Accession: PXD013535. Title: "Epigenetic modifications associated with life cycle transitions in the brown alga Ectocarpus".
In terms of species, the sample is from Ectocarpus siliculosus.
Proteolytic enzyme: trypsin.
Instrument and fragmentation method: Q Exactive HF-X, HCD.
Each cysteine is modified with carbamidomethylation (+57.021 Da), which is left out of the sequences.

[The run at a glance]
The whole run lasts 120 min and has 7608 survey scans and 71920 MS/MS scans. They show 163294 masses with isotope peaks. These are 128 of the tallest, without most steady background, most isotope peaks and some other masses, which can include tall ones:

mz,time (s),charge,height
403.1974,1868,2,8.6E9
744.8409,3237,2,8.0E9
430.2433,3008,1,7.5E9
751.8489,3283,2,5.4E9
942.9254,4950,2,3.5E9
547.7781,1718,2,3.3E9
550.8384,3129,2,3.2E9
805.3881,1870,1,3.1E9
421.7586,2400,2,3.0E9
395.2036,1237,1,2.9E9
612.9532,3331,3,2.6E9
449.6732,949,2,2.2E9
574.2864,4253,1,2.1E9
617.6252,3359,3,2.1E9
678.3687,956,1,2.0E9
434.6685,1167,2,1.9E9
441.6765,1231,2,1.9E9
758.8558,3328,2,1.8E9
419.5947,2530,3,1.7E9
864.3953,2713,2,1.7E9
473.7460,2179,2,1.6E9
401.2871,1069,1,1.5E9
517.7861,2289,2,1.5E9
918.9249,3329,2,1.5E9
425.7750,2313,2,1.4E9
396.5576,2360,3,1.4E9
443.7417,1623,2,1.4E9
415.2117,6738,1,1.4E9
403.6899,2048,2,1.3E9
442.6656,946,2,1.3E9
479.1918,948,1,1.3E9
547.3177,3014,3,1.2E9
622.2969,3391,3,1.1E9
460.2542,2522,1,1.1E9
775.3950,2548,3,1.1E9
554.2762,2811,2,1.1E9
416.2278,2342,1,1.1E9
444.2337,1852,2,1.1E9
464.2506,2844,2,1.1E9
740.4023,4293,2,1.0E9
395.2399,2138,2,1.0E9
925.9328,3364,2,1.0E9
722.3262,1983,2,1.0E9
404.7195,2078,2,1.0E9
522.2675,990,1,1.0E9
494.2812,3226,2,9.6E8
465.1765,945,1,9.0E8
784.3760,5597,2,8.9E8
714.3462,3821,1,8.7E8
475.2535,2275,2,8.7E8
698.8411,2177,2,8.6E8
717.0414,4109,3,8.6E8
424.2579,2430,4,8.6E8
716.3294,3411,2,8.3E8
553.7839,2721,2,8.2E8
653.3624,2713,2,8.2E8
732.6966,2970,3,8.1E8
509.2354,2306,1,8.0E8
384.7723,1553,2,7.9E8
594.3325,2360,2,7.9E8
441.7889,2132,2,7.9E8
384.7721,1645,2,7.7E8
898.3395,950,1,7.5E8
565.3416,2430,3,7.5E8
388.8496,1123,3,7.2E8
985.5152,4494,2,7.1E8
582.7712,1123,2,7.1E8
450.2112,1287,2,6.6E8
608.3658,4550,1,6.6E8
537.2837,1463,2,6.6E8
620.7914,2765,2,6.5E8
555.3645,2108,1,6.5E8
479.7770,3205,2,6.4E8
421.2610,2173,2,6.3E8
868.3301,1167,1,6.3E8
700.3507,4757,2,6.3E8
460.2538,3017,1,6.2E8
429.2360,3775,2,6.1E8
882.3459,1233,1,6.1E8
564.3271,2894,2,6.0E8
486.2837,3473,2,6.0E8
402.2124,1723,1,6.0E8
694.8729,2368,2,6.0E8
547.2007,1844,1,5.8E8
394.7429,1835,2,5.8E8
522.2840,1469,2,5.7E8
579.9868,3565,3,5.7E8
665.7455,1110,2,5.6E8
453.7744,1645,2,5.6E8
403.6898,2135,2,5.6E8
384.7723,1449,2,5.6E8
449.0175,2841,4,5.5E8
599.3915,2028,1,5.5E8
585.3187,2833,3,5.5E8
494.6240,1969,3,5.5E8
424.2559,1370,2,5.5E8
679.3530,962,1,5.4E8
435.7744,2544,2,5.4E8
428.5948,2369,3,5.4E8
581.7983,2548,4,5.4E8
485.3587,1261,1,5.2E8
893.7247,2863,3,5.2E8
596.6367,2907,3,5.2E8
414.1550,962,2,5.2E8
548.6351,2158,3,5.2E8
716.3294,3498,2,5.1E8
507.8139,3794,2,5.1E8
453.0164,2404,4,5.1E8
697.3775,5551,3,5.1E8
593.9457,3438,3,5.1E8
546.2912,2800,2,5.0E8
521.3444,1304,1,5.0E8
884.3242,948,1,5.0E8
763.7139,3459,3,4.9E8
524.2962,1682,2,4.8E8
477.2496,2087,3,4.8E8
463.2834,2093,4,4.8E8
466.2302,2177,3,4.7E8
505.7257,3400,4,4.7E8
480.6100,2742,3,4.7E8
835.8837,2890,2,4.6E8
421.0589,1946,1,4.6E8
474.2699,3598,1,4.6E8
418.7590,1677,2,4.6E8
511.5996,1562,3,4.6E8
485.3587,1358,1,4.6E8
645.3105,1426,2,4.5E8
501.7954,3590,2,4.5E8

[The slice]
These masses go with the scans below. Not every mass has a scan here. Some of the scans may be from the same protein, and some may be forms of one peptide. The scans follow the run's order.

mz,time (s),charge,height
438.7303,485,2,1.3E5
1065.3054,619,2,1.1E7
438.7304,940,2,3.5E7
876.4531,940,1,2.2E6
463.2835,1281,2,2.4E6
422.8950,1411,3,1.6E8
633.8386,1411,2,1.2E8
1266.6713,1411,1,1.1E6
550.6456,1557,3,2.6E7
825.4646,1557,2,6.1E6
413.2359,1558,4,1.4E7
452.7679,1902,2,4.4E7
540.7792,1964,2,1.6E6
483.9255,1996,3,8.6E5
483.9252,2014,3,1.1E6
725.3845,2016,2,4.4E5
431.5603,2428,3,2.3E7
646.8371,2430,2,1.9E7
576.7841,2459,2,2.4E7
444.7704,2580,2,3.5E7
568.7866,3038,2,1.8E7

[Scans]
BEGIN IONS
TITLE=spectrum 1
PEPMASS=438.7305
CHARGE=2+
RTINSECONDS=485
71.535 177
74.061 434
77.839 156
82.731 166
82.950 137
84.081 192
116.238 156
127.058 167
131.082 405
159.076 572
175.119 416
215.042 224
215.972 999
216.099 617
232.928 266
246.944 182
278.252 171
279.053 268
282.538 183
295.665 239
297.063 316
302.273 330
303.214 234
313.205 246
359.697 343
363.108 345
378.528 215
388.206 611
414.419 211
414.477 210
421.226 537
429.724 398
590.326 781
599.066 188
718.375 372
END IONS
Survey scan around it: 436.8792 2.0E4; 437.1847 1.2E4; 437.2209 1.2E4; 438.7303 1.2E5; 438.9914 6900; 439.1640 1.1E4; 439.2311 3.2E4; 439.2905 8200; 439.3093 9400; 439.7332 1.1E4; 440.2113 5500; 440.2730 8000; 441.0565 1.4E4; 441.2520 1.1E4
First choice: TGGASAEKR
Probability: 0.98
Protein: 60S ribosomal protein L36 (Esi_0200_0017, D7FQH6)
Annotation: 74.061 a_1; 84.081 imm K-NH3; 131.082 a_2; 159.076 b_2; 175.119 y_1; 216.099 b_3; 295.665 y_5++; 303.214 y_2; 359.697 y_7++; 388.206 y_8++; 429.724 p-H2O++; 590.326 y_5; 718.375 y_7

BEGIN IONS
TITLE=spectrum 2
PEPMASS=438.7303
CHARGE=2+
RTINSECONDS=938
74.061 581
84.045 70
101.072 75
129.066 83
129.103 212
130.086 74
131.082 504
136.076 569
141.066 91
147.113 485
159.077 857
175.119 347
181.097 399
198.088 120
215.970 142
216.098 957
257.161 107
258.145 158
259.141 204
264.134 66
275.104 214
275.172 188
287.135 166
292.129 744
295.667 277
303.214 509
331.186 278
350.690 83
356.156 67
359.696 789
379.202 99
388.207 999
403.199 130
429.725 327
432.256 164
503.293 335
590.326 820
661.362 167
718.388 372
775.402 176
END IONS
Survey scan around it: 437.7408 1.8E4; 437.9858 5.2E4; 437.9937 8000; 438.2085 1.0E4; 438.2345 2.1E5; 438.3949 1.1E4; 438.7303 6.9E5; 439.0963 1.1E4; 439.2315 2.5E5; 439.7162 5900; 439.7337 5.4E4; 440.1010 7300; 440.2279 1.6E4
The same precursor as scan 1, but 8 min later. The peaks in common include scan 1's b_3, y_1, y_2, y_5, y_5++, y_7, y_7++ and y_8++.
First choice: TGGASAEKR
Probability: 0.99
Protein: 60S ribosomal protein L36 (Esi_0200_0017, D7FQH6)
Annotation: 74.061 a_1; 84.045 imm E-H2O; 101.072 internal-GA-CO; 129.066 internal-GA; 131.082 a_2; 141.066 b_2-H2O; 159.077 b_2; 175.119 y_1; 198.088 b_3-H2O; 216.098 b_3; 258.145 internal-EK; 259.141 a_4; 287.135 b_4; 295.667 y_5++; 303.214 y_2; 331.186 y_6++; 350.690 y_7-H2O++; 356.156 b_5-H2O; 359.696 y_7++; 379.202 y_8-H2O++; 388.207 y_8++; 429.725 p-H2O++; 432.256 y_3; 503.293 y_4; 590.326 y_5; 661.362 y_6; 718.388 y_7; 775.402 y_8

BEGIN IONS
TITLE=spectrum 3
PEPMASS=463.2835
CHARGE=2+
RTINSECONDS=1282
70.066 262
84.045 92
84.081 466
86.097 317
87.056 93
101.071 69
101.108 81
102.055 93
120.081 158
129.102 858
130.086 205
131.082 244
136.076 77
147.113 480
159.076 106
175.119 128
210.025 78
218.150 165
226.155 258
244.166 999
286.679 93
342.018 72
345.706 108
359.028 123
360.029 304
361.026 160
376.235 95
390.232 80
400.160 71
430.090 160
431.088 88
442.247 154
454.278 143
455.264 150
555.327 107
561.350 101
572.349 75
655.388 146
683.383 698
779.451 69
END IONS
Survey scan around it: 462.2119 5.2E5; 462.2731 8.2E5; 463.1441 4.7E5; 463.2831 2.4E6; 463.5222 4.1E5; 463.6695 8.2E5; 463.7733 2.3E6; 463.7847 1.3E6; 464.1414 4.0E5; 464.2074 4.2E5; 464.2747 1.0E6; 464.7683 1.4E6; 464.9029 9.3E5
First choice: RIYKFAK
Probability: 0.60
Protein: 60S ribosomal protein L36 (Esi_0200_0017, D7FQH6), if the peptide is right
Annotation: 84.081 imm K-NH3; 86.097 imm L/I; 101.108 imm K; 120.081 imm F; 129.102 y_1-H2O; 130.086 y_1-NH3; 136.076 imm Y; 147.113 y_1; 218.150 y_2; 345.706 b_5-H2O++; 390.232 b_6++; 454.278 p-H2O++; 561.350 b_4; 779.451 b_6

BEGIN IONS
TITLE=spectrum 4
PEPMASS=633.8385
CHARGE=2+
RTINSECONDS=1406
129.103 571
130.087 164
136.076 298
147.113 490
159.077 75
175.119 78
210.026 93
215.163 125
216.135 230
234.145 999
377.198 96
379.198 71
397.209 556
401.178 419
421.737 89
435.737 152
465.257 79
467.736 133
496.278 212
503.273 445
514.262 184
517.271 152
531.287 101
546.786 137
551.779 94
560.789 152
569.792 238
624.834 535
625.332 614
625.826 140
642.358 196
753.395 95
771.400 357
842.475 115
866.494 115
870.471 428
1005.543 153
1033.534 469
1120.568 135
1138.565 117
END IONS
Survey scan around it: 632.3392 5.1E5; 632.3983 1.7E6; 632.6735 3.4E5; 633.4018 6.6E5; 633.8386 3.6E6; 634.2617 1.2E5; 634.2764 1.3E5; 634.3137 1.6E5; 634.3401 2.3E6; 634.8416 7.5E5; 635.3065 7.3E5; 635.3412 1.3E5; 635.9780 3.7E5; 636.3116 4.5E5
First choice: REDIKEVYSK
Probability: 0.99
Protein: 60S ribosomal protein L36 (Esi_0200_0017, D7FQH6)
Annotation: 129.103 y_1-H2O; 130.087 y_1-NH3; 136.076 imm Y; 147.113 y_1; 216.135 y_2-H2O; 234.145 y_2; 377.198 b_6-H2O++; 379.198 y_3-H2O; 397.209 y_3; 401.178 b_3; 435.737 b_7++; 496.278 y_4; 514.262 b_4; 517.271 b_8++; 546.786 y_9-H2O++; 551.779 b_9-H2O++; 560.789 b_9++; 624.834 p-H2O++; 625.332 p-H2O++ 13C; 642.358 b_5; 753.395 b_6-H2O; 771.400 b_6; 842.475 a_7; 866.494 y_7; 870.471 b_7; 1005.543 a_8; 1033.534 b_8; 1120.568 b_9

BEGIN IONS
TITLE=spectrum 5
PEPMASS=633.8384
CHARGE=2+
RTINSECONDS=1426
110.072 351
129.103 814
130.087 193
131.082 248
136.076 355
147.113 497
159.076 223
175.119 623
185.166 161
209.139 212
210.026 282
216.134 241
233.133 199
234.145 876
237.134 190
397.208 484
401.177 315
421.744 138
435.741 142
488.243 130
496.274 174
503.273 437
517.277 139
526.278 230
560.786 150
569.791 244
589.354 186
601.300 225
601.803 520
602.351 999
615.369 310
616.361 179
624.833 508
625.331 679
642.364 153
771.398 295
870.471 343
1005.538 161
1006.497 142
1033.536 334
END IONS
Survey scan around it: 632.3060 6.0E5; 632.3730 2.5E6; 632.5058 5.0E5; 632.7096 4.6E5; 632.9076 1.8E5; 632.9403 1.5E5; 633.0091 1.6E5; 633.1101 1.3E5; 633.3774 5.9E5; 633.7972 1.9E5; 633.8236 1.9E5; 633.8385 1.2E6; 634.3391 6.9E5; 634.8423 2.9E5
Same precursor as scan 4 and at about the same time. Shared peaks include scan 4's b_7++, b_8, b_8++, b_9++, y_1, y_2, y_3 and y_4.
First choice: REDIKEVYSK
Probability: 0.99
Protein: 60S ribosomal protein L36 (Esi_0200_0017, D7FQH6)
Annotation: 129.103 y_1-H2O; 130.087 y_1-NH3; 136.076 imm Y; 147.113 y_1; 216.134 y_2-H2O; 234.145 y_2; 397.208 y_3; 401.177 b_3; 435.741 b_7++; 496.274 y_4; 517.277 b_8++; 560.786 b_9++; 624.833 p-H2O++; 625.331 y_5; 642.364 b_5; 771.398 b_6; 870.471 b_7; 1005.538 a_8; 1033.536 b_8

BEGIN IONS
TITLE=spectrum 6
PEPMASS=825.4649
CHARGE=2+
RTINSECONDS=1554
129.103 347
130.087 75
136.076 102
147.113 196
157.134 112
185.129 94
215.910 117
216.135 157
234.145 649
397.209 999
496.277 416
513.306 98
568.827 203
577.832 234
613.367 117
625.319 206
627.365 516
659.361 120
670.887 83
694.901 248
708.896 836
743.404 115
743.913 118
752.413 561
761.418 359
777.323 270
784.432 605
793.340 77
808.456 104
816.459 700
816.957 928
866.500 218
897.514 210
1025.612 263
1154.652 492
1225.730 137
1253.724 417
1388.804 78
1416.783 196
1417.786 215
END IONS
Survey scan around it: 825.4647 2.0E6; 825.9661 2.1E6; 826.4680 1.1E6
Compared with scan 4, the neutral mass is about 383.25 Da heavier. The peaks in common include scan 4's y_1, y_2, y_3, y_4 and y_7. Shifted by that mass: scan 4's b_3 to 784.432 (b_7 here), b_4 to 897.514 (b_8 here), b_5 to 1025.612 (b_9 here), b_6 to 1154.652 (b_10 here), b_7 to 1253.724 (b_11 here).
First choice: ALAKREDIKEVYSK
Probability: 0.99
Protein: 60S ribosomal protein L36 (Esi_0200_0017, D7FQH6)
Annotation: 129.103 y_1-H2O; 130.087 y_1-NH3; 136.076 imm Y; 147.113 y_1; 157.134 a_2; 185.129 b_2; 216.135 y_2-H2O; 234.145 y_2; 397.209 y_3; 496.277 y_4; 513.306 b_9++; 568.827 b_10-H2O++; 577.832 b_10++; 625.319 y_5; 627.365 b_11++; 708.896 b_12++; 743.404 b_13-H2O++; 743.913 b_13-H2O++ 13C; 752.413 b_13++; 784.432 b_7; 816.459 p-H2O++; 816.957 p-NH3++; 866.500 y_7; 897.514 b_8; 1025.612 b_9; 1154.652 b_10; 1225.730 a_11; 1253.724 b_11; 1416.783 b_12; 1417.786 b_12 13C

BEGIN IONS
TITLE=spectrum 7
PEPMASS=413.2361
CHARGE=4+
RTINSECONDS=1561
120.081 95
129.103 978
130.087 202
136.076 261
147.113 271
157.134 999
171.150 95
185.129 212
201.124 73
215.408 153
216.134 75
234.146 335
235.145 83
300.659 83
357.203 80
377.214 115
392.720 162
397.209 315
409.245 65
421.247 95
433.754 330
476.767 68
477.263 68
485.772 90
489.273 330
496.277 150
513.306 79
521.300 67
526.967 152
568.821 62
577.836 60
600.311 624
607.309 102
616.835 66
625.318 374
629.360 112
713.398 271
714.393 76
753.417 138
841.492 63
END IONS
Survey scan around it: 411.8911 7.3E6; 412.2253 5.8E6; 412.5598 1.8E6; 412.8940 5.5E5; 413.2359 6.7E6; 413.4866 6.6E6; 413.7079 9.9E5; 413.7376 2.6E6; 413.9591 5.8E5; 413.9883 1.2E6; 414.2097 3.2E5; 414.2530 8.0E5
Same neutral mass as scan 6, at another charge and at about the same time. The peaks in common include that scan's b_2, b_9++, b_10++, y_1, y_2, y_3, y_4 and y_5.
First choice: ALAKREDIKEVYSK
Probability: 0.99
Protein: 60S ribosomal protein L36 (Esi_0200_0017, D7FQH6)
Annotation: 129.103 y_1-H2O; 130.087 y_1-NH3; 136.076 imm Y; 147.113 y_1; 157.134 a_2; 185.129 b_2; 216.134 y_2-H2O; 234.146 y_2; 377.214 y_6++; 392.720 b_7++; 397.209 y_3; 433.754 y_7++; 489.273 y_12+++; 496.277 y_4; 513.306 b_9++; 526.967 y_13+++; 568.821 b_10-H2O++; 577.836 b_10++; 607.309 y_5-H2O; 625.318 y_5; 753.417 y_6

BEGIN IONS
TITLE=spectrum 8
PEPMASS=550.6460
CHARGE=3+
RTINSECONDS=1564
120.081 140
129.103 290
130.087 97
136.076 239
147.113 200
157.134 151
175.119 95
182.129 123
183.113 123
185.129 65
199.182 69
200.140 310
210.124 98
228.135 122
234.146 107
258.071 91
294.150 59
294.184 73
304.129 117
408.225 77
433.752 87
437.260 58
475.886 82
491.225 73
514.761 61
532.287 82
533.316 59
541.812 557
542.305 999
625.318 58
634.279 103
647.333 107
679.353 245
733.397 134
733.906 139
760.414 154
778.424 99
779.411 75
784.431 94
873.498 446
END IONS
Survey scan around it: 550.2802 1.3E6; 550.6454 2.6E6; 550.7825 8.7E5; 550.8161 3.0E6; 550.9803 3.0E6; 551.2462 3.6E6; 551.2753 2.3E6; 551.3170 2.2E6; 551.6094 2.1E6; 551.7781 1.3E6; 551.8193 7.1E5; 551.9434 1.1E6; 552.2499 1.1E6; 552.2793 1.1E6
Same neutral mass as scan 7, in a different charge state and at about the same time. Shared peaks include that scan's b_2, y_1, y_2, y_5 and y_7++.
First choice: ALAKREDIKEVYSK
Probability: 0.90
Protein: 60S ribosomal protein L36 (Esi_0200_0017, D7FQH6)
Annotation: 129.103 y_1-H2O; 130.087 y_1-NH3; 136.076 imm Y; 147.113 y_1; 157.134 a_2; 185.129 b_2; 234.146 y_2; 433.752 y_7++; 625.318 y_5; 733.397 y_12++; 784.431 b_7
Likely interfering peptide: QVLIRPCSK, charge 2, m/z 550.82; its peaks: 228.135 b_2; 491.225 y_4; 647.333 y_5; 760.414 y_6; 873.498 y_7

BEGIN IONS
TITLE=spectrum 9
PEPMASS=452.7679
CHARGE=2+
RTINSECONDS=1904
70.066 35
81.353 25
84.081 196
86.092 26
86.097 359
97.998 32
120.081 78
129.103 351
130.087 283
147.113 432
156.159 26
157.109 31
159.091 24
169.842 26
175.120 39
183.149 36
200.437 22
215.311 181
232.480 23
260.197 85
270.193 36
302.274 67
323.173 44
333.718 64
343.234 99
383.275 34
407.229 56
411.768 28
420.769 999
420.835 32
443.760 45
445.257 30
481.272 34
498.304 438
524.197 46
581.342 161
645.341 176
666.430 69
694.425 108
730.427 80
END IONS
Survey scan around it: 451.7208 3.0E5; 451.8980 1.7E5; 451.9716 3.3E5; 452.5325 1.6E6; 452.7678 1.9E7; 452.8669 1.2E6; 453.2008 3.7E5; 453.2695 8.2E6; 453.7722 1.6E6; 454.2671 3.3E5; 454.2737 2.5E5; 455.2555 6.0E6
First choice: RILDM[+15.9949]IK
Probability: 0.95
Protein: 60S ribosomal protein L36 (Esi_0200_0017, D7FQH6)
Annotation: 84.081 imm K-NH3; 86.097 imm L/I; 129.103 y_1-H2O; 130.087 y_1-NH3; 147.113 y_1; 260.197 y_2; 270.193 b_2; 323.173 b_5++; 343.234 y_3-CH4SO; 383.275 b_3; 407.229 y_3; 420.769 p-CH4SO++; 443.760 p-H2O++; 498.304 b_4; 581.342 b_5-CH4SO; 645.341 b_5; 694.425 b_6-CH4SO

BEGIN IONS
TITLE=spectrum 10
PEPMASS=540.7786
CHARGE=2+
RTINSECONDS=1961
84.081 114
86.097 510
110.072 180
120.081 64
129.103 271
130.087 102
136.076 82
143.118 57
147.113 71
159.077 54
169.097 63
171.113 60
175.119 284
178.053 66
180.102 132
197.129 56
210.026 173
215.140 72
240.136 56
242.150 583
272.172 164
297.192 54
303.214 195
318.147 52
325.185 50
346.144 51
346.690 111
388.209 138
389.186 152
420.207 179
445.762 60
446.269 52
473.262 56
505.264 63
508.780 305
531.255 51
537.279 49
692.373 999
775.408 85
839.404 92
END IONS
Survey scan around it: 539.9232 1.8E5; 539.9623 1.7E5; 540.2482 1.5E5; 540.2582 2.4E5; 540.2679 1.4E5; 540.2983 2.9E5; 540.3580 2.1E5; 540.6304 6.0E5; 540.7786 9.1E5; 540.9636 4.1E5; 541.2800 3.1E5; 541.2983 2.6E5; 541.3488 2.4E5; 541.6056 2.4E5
First choice: AGLM[+15.9949]PYEKR
Probability: 0.98
Protein: 60S ribosomal protein L36 (Esi_0200_0017, D7FQH6)
Annotation: 84.081 imm K-NH3; 86.097 imm L/I; 136.076 imm Y; 143.118 internal-GL-CO; 171.113 internal-GL; 175.119 y_1; 242.150 b_3; 303.214 y_2; 318.147 internal-GLM[+15.9949]; 325.185 b_4-CH4SO; 346.690 y_5++; 388.209 y_6-CH4SO++; 389.186 b_4; 420.207 y_6++; 473.262 y_8-CH4SO++; 505.264 y_8++; 508.780 p-CH4SO++; 692.373 y_5; 775.408 y_6-CH4SO; 839.404 y_6

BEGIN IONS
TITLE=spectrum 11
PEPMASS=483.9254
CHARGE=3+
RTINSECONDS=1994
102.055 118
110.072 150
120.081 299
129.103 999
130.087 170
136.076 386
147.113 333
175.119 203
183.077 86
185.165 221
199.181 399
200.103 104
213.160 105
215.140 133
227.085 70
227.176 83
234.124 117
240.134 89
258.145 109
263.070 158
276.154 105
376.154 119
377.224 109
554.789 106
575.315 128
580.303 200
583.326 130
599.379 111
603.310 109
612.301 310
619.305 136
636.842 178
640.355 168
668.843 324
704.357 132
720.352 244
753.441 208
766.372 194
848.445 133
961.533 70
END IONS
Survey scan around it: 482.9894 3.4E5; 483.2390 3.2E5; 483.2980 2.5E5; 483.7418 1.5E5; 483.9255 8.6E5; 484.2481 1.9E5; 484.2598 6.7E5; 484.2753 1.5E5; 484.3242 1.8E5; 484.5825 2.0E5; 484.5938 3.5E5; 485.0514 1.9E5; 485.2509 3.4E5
First choice: ILDM[+15.9949]IKTGGASAEK
Probability: 0.99
Protein: 60S ribosomal protein L36 (Esi_0200_0017, D7FQH6)
Annotation: 102.055 imm E; 129.103 y_1-H2O; 130.087 y_1-NH3; 147.113 y_1; 199.181 a_2; 227.176 b_2; 258.145 y_2-H2O; 276.154 y_2; 376.154 internal-LDM[+15.9949]; 554.789 y_11++; 580.303 y_12-CH4SO++; 612.301 y_12++; 619.305 y_7; 636.842 y_13-CH4SO++; 668.843 y_13++; 720.352 y_8; 848.445 y_9; 961.533 y_10

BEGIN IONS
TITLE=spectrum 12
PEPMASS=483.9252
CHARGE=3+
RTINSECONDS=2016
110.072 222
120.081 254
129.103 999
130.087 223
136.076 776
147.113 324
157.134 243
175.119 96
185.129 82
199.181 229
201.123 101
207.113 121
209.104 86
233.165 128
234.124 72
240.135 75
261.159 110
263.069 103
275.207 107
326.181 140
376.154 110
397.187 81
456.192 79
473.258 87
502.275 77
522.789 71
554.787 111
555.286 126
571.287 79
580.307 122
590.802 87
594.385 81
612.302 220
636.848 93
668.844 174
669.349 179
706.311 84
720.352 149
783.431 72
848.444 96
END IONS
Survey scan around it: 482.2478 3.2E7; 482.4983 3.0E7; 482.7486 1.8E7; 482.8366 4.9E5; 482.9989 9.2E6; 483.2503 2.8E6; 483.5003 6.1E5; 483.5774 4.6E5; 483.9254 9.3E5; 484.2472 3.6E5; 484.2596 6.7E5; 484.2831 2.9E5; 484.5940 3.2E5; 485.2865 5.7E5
The same precursor as scan 11 and at about the same time. Recurring here: scan 11's y_1, y_8, y_9, y_11++, y_12++ and y_13++.
First choice: ILDM[+15.9949]IKTGGASAEK
Probability: 0.99
Protein: 60S ribosomal protein L36 (Esi_0200_0017, D7FQH6)
Annotation: 129.103 y_1-H2O; 130.087 y_1-NH3; 147.113 y_1; 199.181 a_2; 209.104 y_4-NH3++; 376.154 internal-LDM[+15.9949]; 473.258 b_9++; 522.789 y_11-CH4SO++; 554.787 y_11++; 555.286 y_11++ 13C; 612.302 y_12++; 636.848 y_13-CH4SO++; 668.844 y_13++; 669.349 y_13++ 13C; 720.352 y_8; 848.444 y_9

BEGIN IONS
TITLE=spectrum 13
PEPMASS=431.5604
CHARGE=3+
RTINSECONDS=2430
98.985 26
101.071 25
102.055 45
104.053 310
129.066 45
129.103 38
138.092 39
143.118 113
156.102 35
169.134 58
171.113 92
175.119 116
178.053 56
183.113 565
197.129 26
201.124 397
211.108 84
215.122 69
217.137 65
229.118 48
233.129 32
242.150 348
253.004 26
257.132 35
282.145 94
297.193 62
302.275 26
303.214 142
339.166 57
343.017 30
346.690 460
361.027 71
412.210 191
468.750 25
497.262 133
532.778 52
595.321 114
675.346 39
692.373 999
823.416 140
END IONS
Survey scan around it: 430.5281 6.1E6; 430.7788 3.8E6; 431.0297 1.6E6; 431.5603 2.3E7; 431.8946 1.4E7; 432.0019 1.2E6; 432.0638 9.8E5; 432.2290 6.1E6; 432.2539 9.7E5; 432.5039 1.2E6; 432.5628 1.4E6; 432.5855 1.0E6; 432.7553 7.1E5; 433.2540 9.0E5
Compared with scan 10, this peptide measures about 212.12 Da heavier. Recurring here: that scan's y_1, y_2, y_5 and y_5++.
First choice: EVAGLMPYEKR
Probability: 0.99
Protein: 60S ribosomal protein L36 (Esi_0200_0017, D7FQH6)
Annotation: 101.071 internal-AG-CO; 102.055 a_1; 104.053 imm M; 129.066 internal-AG; 143.118 internal-VA-CO; 171.113 internal-VA; 175.119 y_1; 201.124 a_2; 211.108 b_2-H2O; 229.118 b_2; 242.150 internal-AGL; 282.145 b_3-H2O; 303.214 y_2; 339.166 b_4-H2O; 346.690 y_5++; 412.210 y_6++; 468.750 y_7++; 497.262 y_8++; 532.778 y_9++; 595.321 y_4; 675.346 y_5-NH3; 692.373 y_5; 823.416 y_6

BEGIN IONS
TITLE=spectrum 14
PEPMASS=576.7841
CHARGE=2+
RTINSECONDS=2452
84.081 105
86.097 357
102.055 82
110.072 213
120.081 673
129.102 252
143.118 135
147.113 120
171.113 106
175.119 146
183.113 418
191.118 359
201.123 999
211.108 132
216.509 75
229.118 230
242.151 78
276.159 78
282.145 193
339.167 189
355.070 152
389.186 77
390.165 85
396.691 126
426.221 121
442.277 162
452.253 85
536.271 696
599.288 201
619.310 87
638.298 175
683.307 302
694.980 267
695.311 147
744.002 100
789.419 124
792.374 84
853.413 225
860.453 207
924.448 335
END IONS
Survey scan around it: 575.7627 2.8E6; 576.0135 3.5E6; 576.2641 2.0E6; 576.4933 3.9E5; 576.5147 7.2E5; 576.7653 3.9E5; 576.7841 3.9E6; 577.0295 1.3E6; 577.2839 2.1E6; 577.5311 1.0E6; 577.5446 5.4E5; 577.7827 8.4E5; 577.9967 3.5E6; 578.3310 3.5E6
First choice: EVAGLM[+15.9949]PYEK
Probability: 0.99
Protein: 60S ribosomal protein L36 (Esi_0200_0017, D7FQH6)
Annotation: 84.081 imm K-NH3; 86.097 imm L/I; 102.055 a_1; 129.102 y_1-H2O; 143.118 internal-VA-CO; 147.113 y_1; 171.113 internal-VA; 201.123 a_2; 211.108 b_2-H2O; 229.118 b_2; 242.151 internal-AGL; 276.159 y_2; 282.145 b_3-H2O; 339.167 b_4-H2O; 389.186 internal-AGLM[+15.9949]; 390.165 internal-PYE; 452.253 b_5-H2O; 536.271 y_4; 599.288 b_6-H2O; 619.310 y_5-CH4SO; 683.307 y_5; 789.419 y_7-CH4SO; 853.413 y_7; 860.453 y_8-CH4SO; 924.448 y_8

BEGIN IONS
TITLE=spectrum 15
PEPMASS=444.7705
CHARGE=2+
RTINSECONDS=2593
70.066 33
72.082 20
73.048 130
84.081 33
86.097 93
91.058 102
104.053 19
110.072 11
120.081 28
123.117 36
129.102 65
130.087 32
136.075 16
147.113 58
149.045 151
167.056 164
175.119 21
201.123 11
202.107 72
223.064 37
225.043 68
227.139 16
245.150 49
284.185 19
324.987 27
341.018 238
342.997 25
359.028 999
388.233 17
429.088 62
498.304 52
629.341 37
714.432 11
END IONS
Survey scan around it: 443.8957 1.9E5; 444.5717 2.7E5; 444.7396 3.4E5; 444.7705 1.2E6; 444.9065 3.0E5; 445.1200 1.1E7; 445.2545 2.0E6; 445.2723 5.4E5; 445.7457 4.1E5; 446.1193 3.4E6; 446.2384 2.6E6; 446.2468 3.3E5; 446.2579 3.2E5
Relative to scan 9, the neutral mass is about 15.99 Da lighter. Shared peaks include scan 9's b_4 and y_1. Moved by the same mass: that scan's b_5 to 629.341.
First choice: RILDMIK
Probability: 0.85
Protein: 60S ribosomal protein L36 (Esi_0200_0017, D7FQH6)
Annotation: 84.081 imm K-NH3; 86.097 imm L/I; 104.053 imm M; 129.102 y_1-H2O; 130.087 y_1-NH3; 147.113 y_1; 498.304 b_4; 629.341 b_5; 714.432 y_6-H2O

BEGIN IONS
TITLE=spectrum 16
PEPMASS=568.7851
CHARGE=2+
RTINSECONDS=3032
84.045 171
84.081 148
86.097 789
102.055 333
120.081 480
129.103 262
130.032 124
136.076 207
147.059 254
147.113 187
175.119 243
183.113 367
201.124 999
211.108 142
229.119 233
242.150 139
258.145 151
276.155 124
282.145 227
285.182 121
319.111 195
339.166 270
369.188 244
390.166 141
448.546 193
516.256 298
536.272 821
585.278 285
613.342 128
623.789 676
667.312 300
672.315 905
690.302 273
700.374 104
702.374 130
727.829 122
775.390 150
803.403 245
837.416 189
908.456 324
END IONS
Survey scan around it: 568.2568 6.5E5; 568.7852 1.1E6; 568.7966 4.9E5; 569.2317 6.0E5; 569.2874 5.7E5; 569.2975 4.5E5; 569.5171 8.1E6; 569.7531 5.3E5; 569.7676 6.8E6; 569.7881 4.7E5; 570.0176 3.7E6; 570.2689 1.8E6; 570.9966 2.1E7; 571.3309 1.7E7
Against scan 14, the neutral mass is about 16.00 Da lighter. The peaks in common include that scan's b_2, y_1, y_2 and y_4. Moved by the same mass: scan 14's y_5 to 667.312, y_7 to 837.416, y_8 to 908.456.
First choice: EVAGLMPYEK
Probability: 0.99
Protein: 60S ribosomal protein L36 (Esi_0200_0017, D7FQH6)
Annotation: 84.045 imm E-H2O; 84.081 imm K-NH3; 86.097 imm L/I; 102.055 a_1; 129.103 y_1-H2O; 136.076 imm Y; 147.113 y_1; 201.124 a_2; 211.108 b_2-H2O; 229.119 b_2; 242.150 internal-AGL; 258.145 y_2-H2O; 276.155 y_2; 282.145 b_3-H2O; 339.166 b_4-H2O; 390.166 internal-PYE; 536.272 y_4; 667.312 y_5; 837.416 y_7; 908.456 y_8

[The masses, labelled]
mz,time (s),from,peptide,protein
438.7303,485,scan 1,TGGASAEKR,60S ribosomal protein L36 (D7FQH6)
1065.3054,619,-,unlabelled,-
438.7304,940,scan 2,TGGASAEKR,60S ribosomal protein L36 (D7FQH6)
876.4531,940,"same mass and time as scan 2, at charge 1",TGGASAEKR,60S ribosomal protein L36 (D7FQH6)
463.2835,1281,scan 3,RIYKFAK (uncertain),"60S ribosomal protein L36 (D7FQH6), if the peptide is right"
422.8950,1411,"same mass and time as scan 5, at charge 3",REDIKEVYSK,60S ribosomal protein L36 (D7FQH6)
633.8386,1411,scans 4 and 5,REDIKEVYSK,60S ribosomal protein L36 (D7FQH6)
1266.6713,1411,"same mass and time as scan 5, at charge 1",REDIKEVYSK,60S ribosomal protein L36 (D7FQH6)
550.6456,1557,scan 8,ALAKREDIKEVYSK,60S ribosomal protein L36 (D7FQH6)
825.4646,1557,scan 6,ALAKREDIKEVYSK,60S ribosomal protein L36 (D7FQH6)
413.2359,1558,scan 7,ALAKREDIKEVYSK,60S ribosomal protein L36 (D7FQH6)
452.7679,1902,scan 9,RILDM[+15.9949]IK,60S ribosomal protein L36 (D7FQH6)
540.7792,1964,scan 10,AGLM[+15.9949]PYEKR,60S ribosomal protein L36 (D7FQH6)
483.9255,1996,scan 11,ILDM[+15.9949]IKTGGASAEK,60S ribosomal protein L36 (D7FQH6)
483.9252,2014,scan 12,ILDM[+15.9949]IKTGGASAEK,60S ribosomal protein L36 (D7FQH6)
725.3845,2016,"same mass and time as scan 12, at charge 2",ILDM[+15.9949]IKTGGASAEK,60S ribosomal protein L36 (D7FQH6)
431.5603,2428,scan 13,EVAGLMPYEKR,60S ribosomal protein L36 (D7FQH6)
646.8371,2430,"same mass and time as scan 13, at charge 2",EVAGLMPYEKR,60S ribosomal protein L36 (D7FQH6)
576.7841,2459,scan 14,EVAGLM[+15.9949]PYEK,60S ribosomal protein L36 (D7FQH6)
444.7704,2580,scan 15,RILDMIK,60S ribosomal protein L36 (D7FQH6)
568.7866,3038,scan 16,EVAGLMPYEK,60S ribosomal protein L36 (D7FQH6)

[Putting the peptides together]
- Scans 1, 2, 4, 5, 6, 7, 8, 9, 10, 11, 12, 13, 14, 15 and 16: 8 peptides of 60S ribosomal protein L36 (Esi_0200_0017, D7FQH6). These scans cover residues 43-68 and 83-96 of its 104 residues. Scan 3 may belong here too.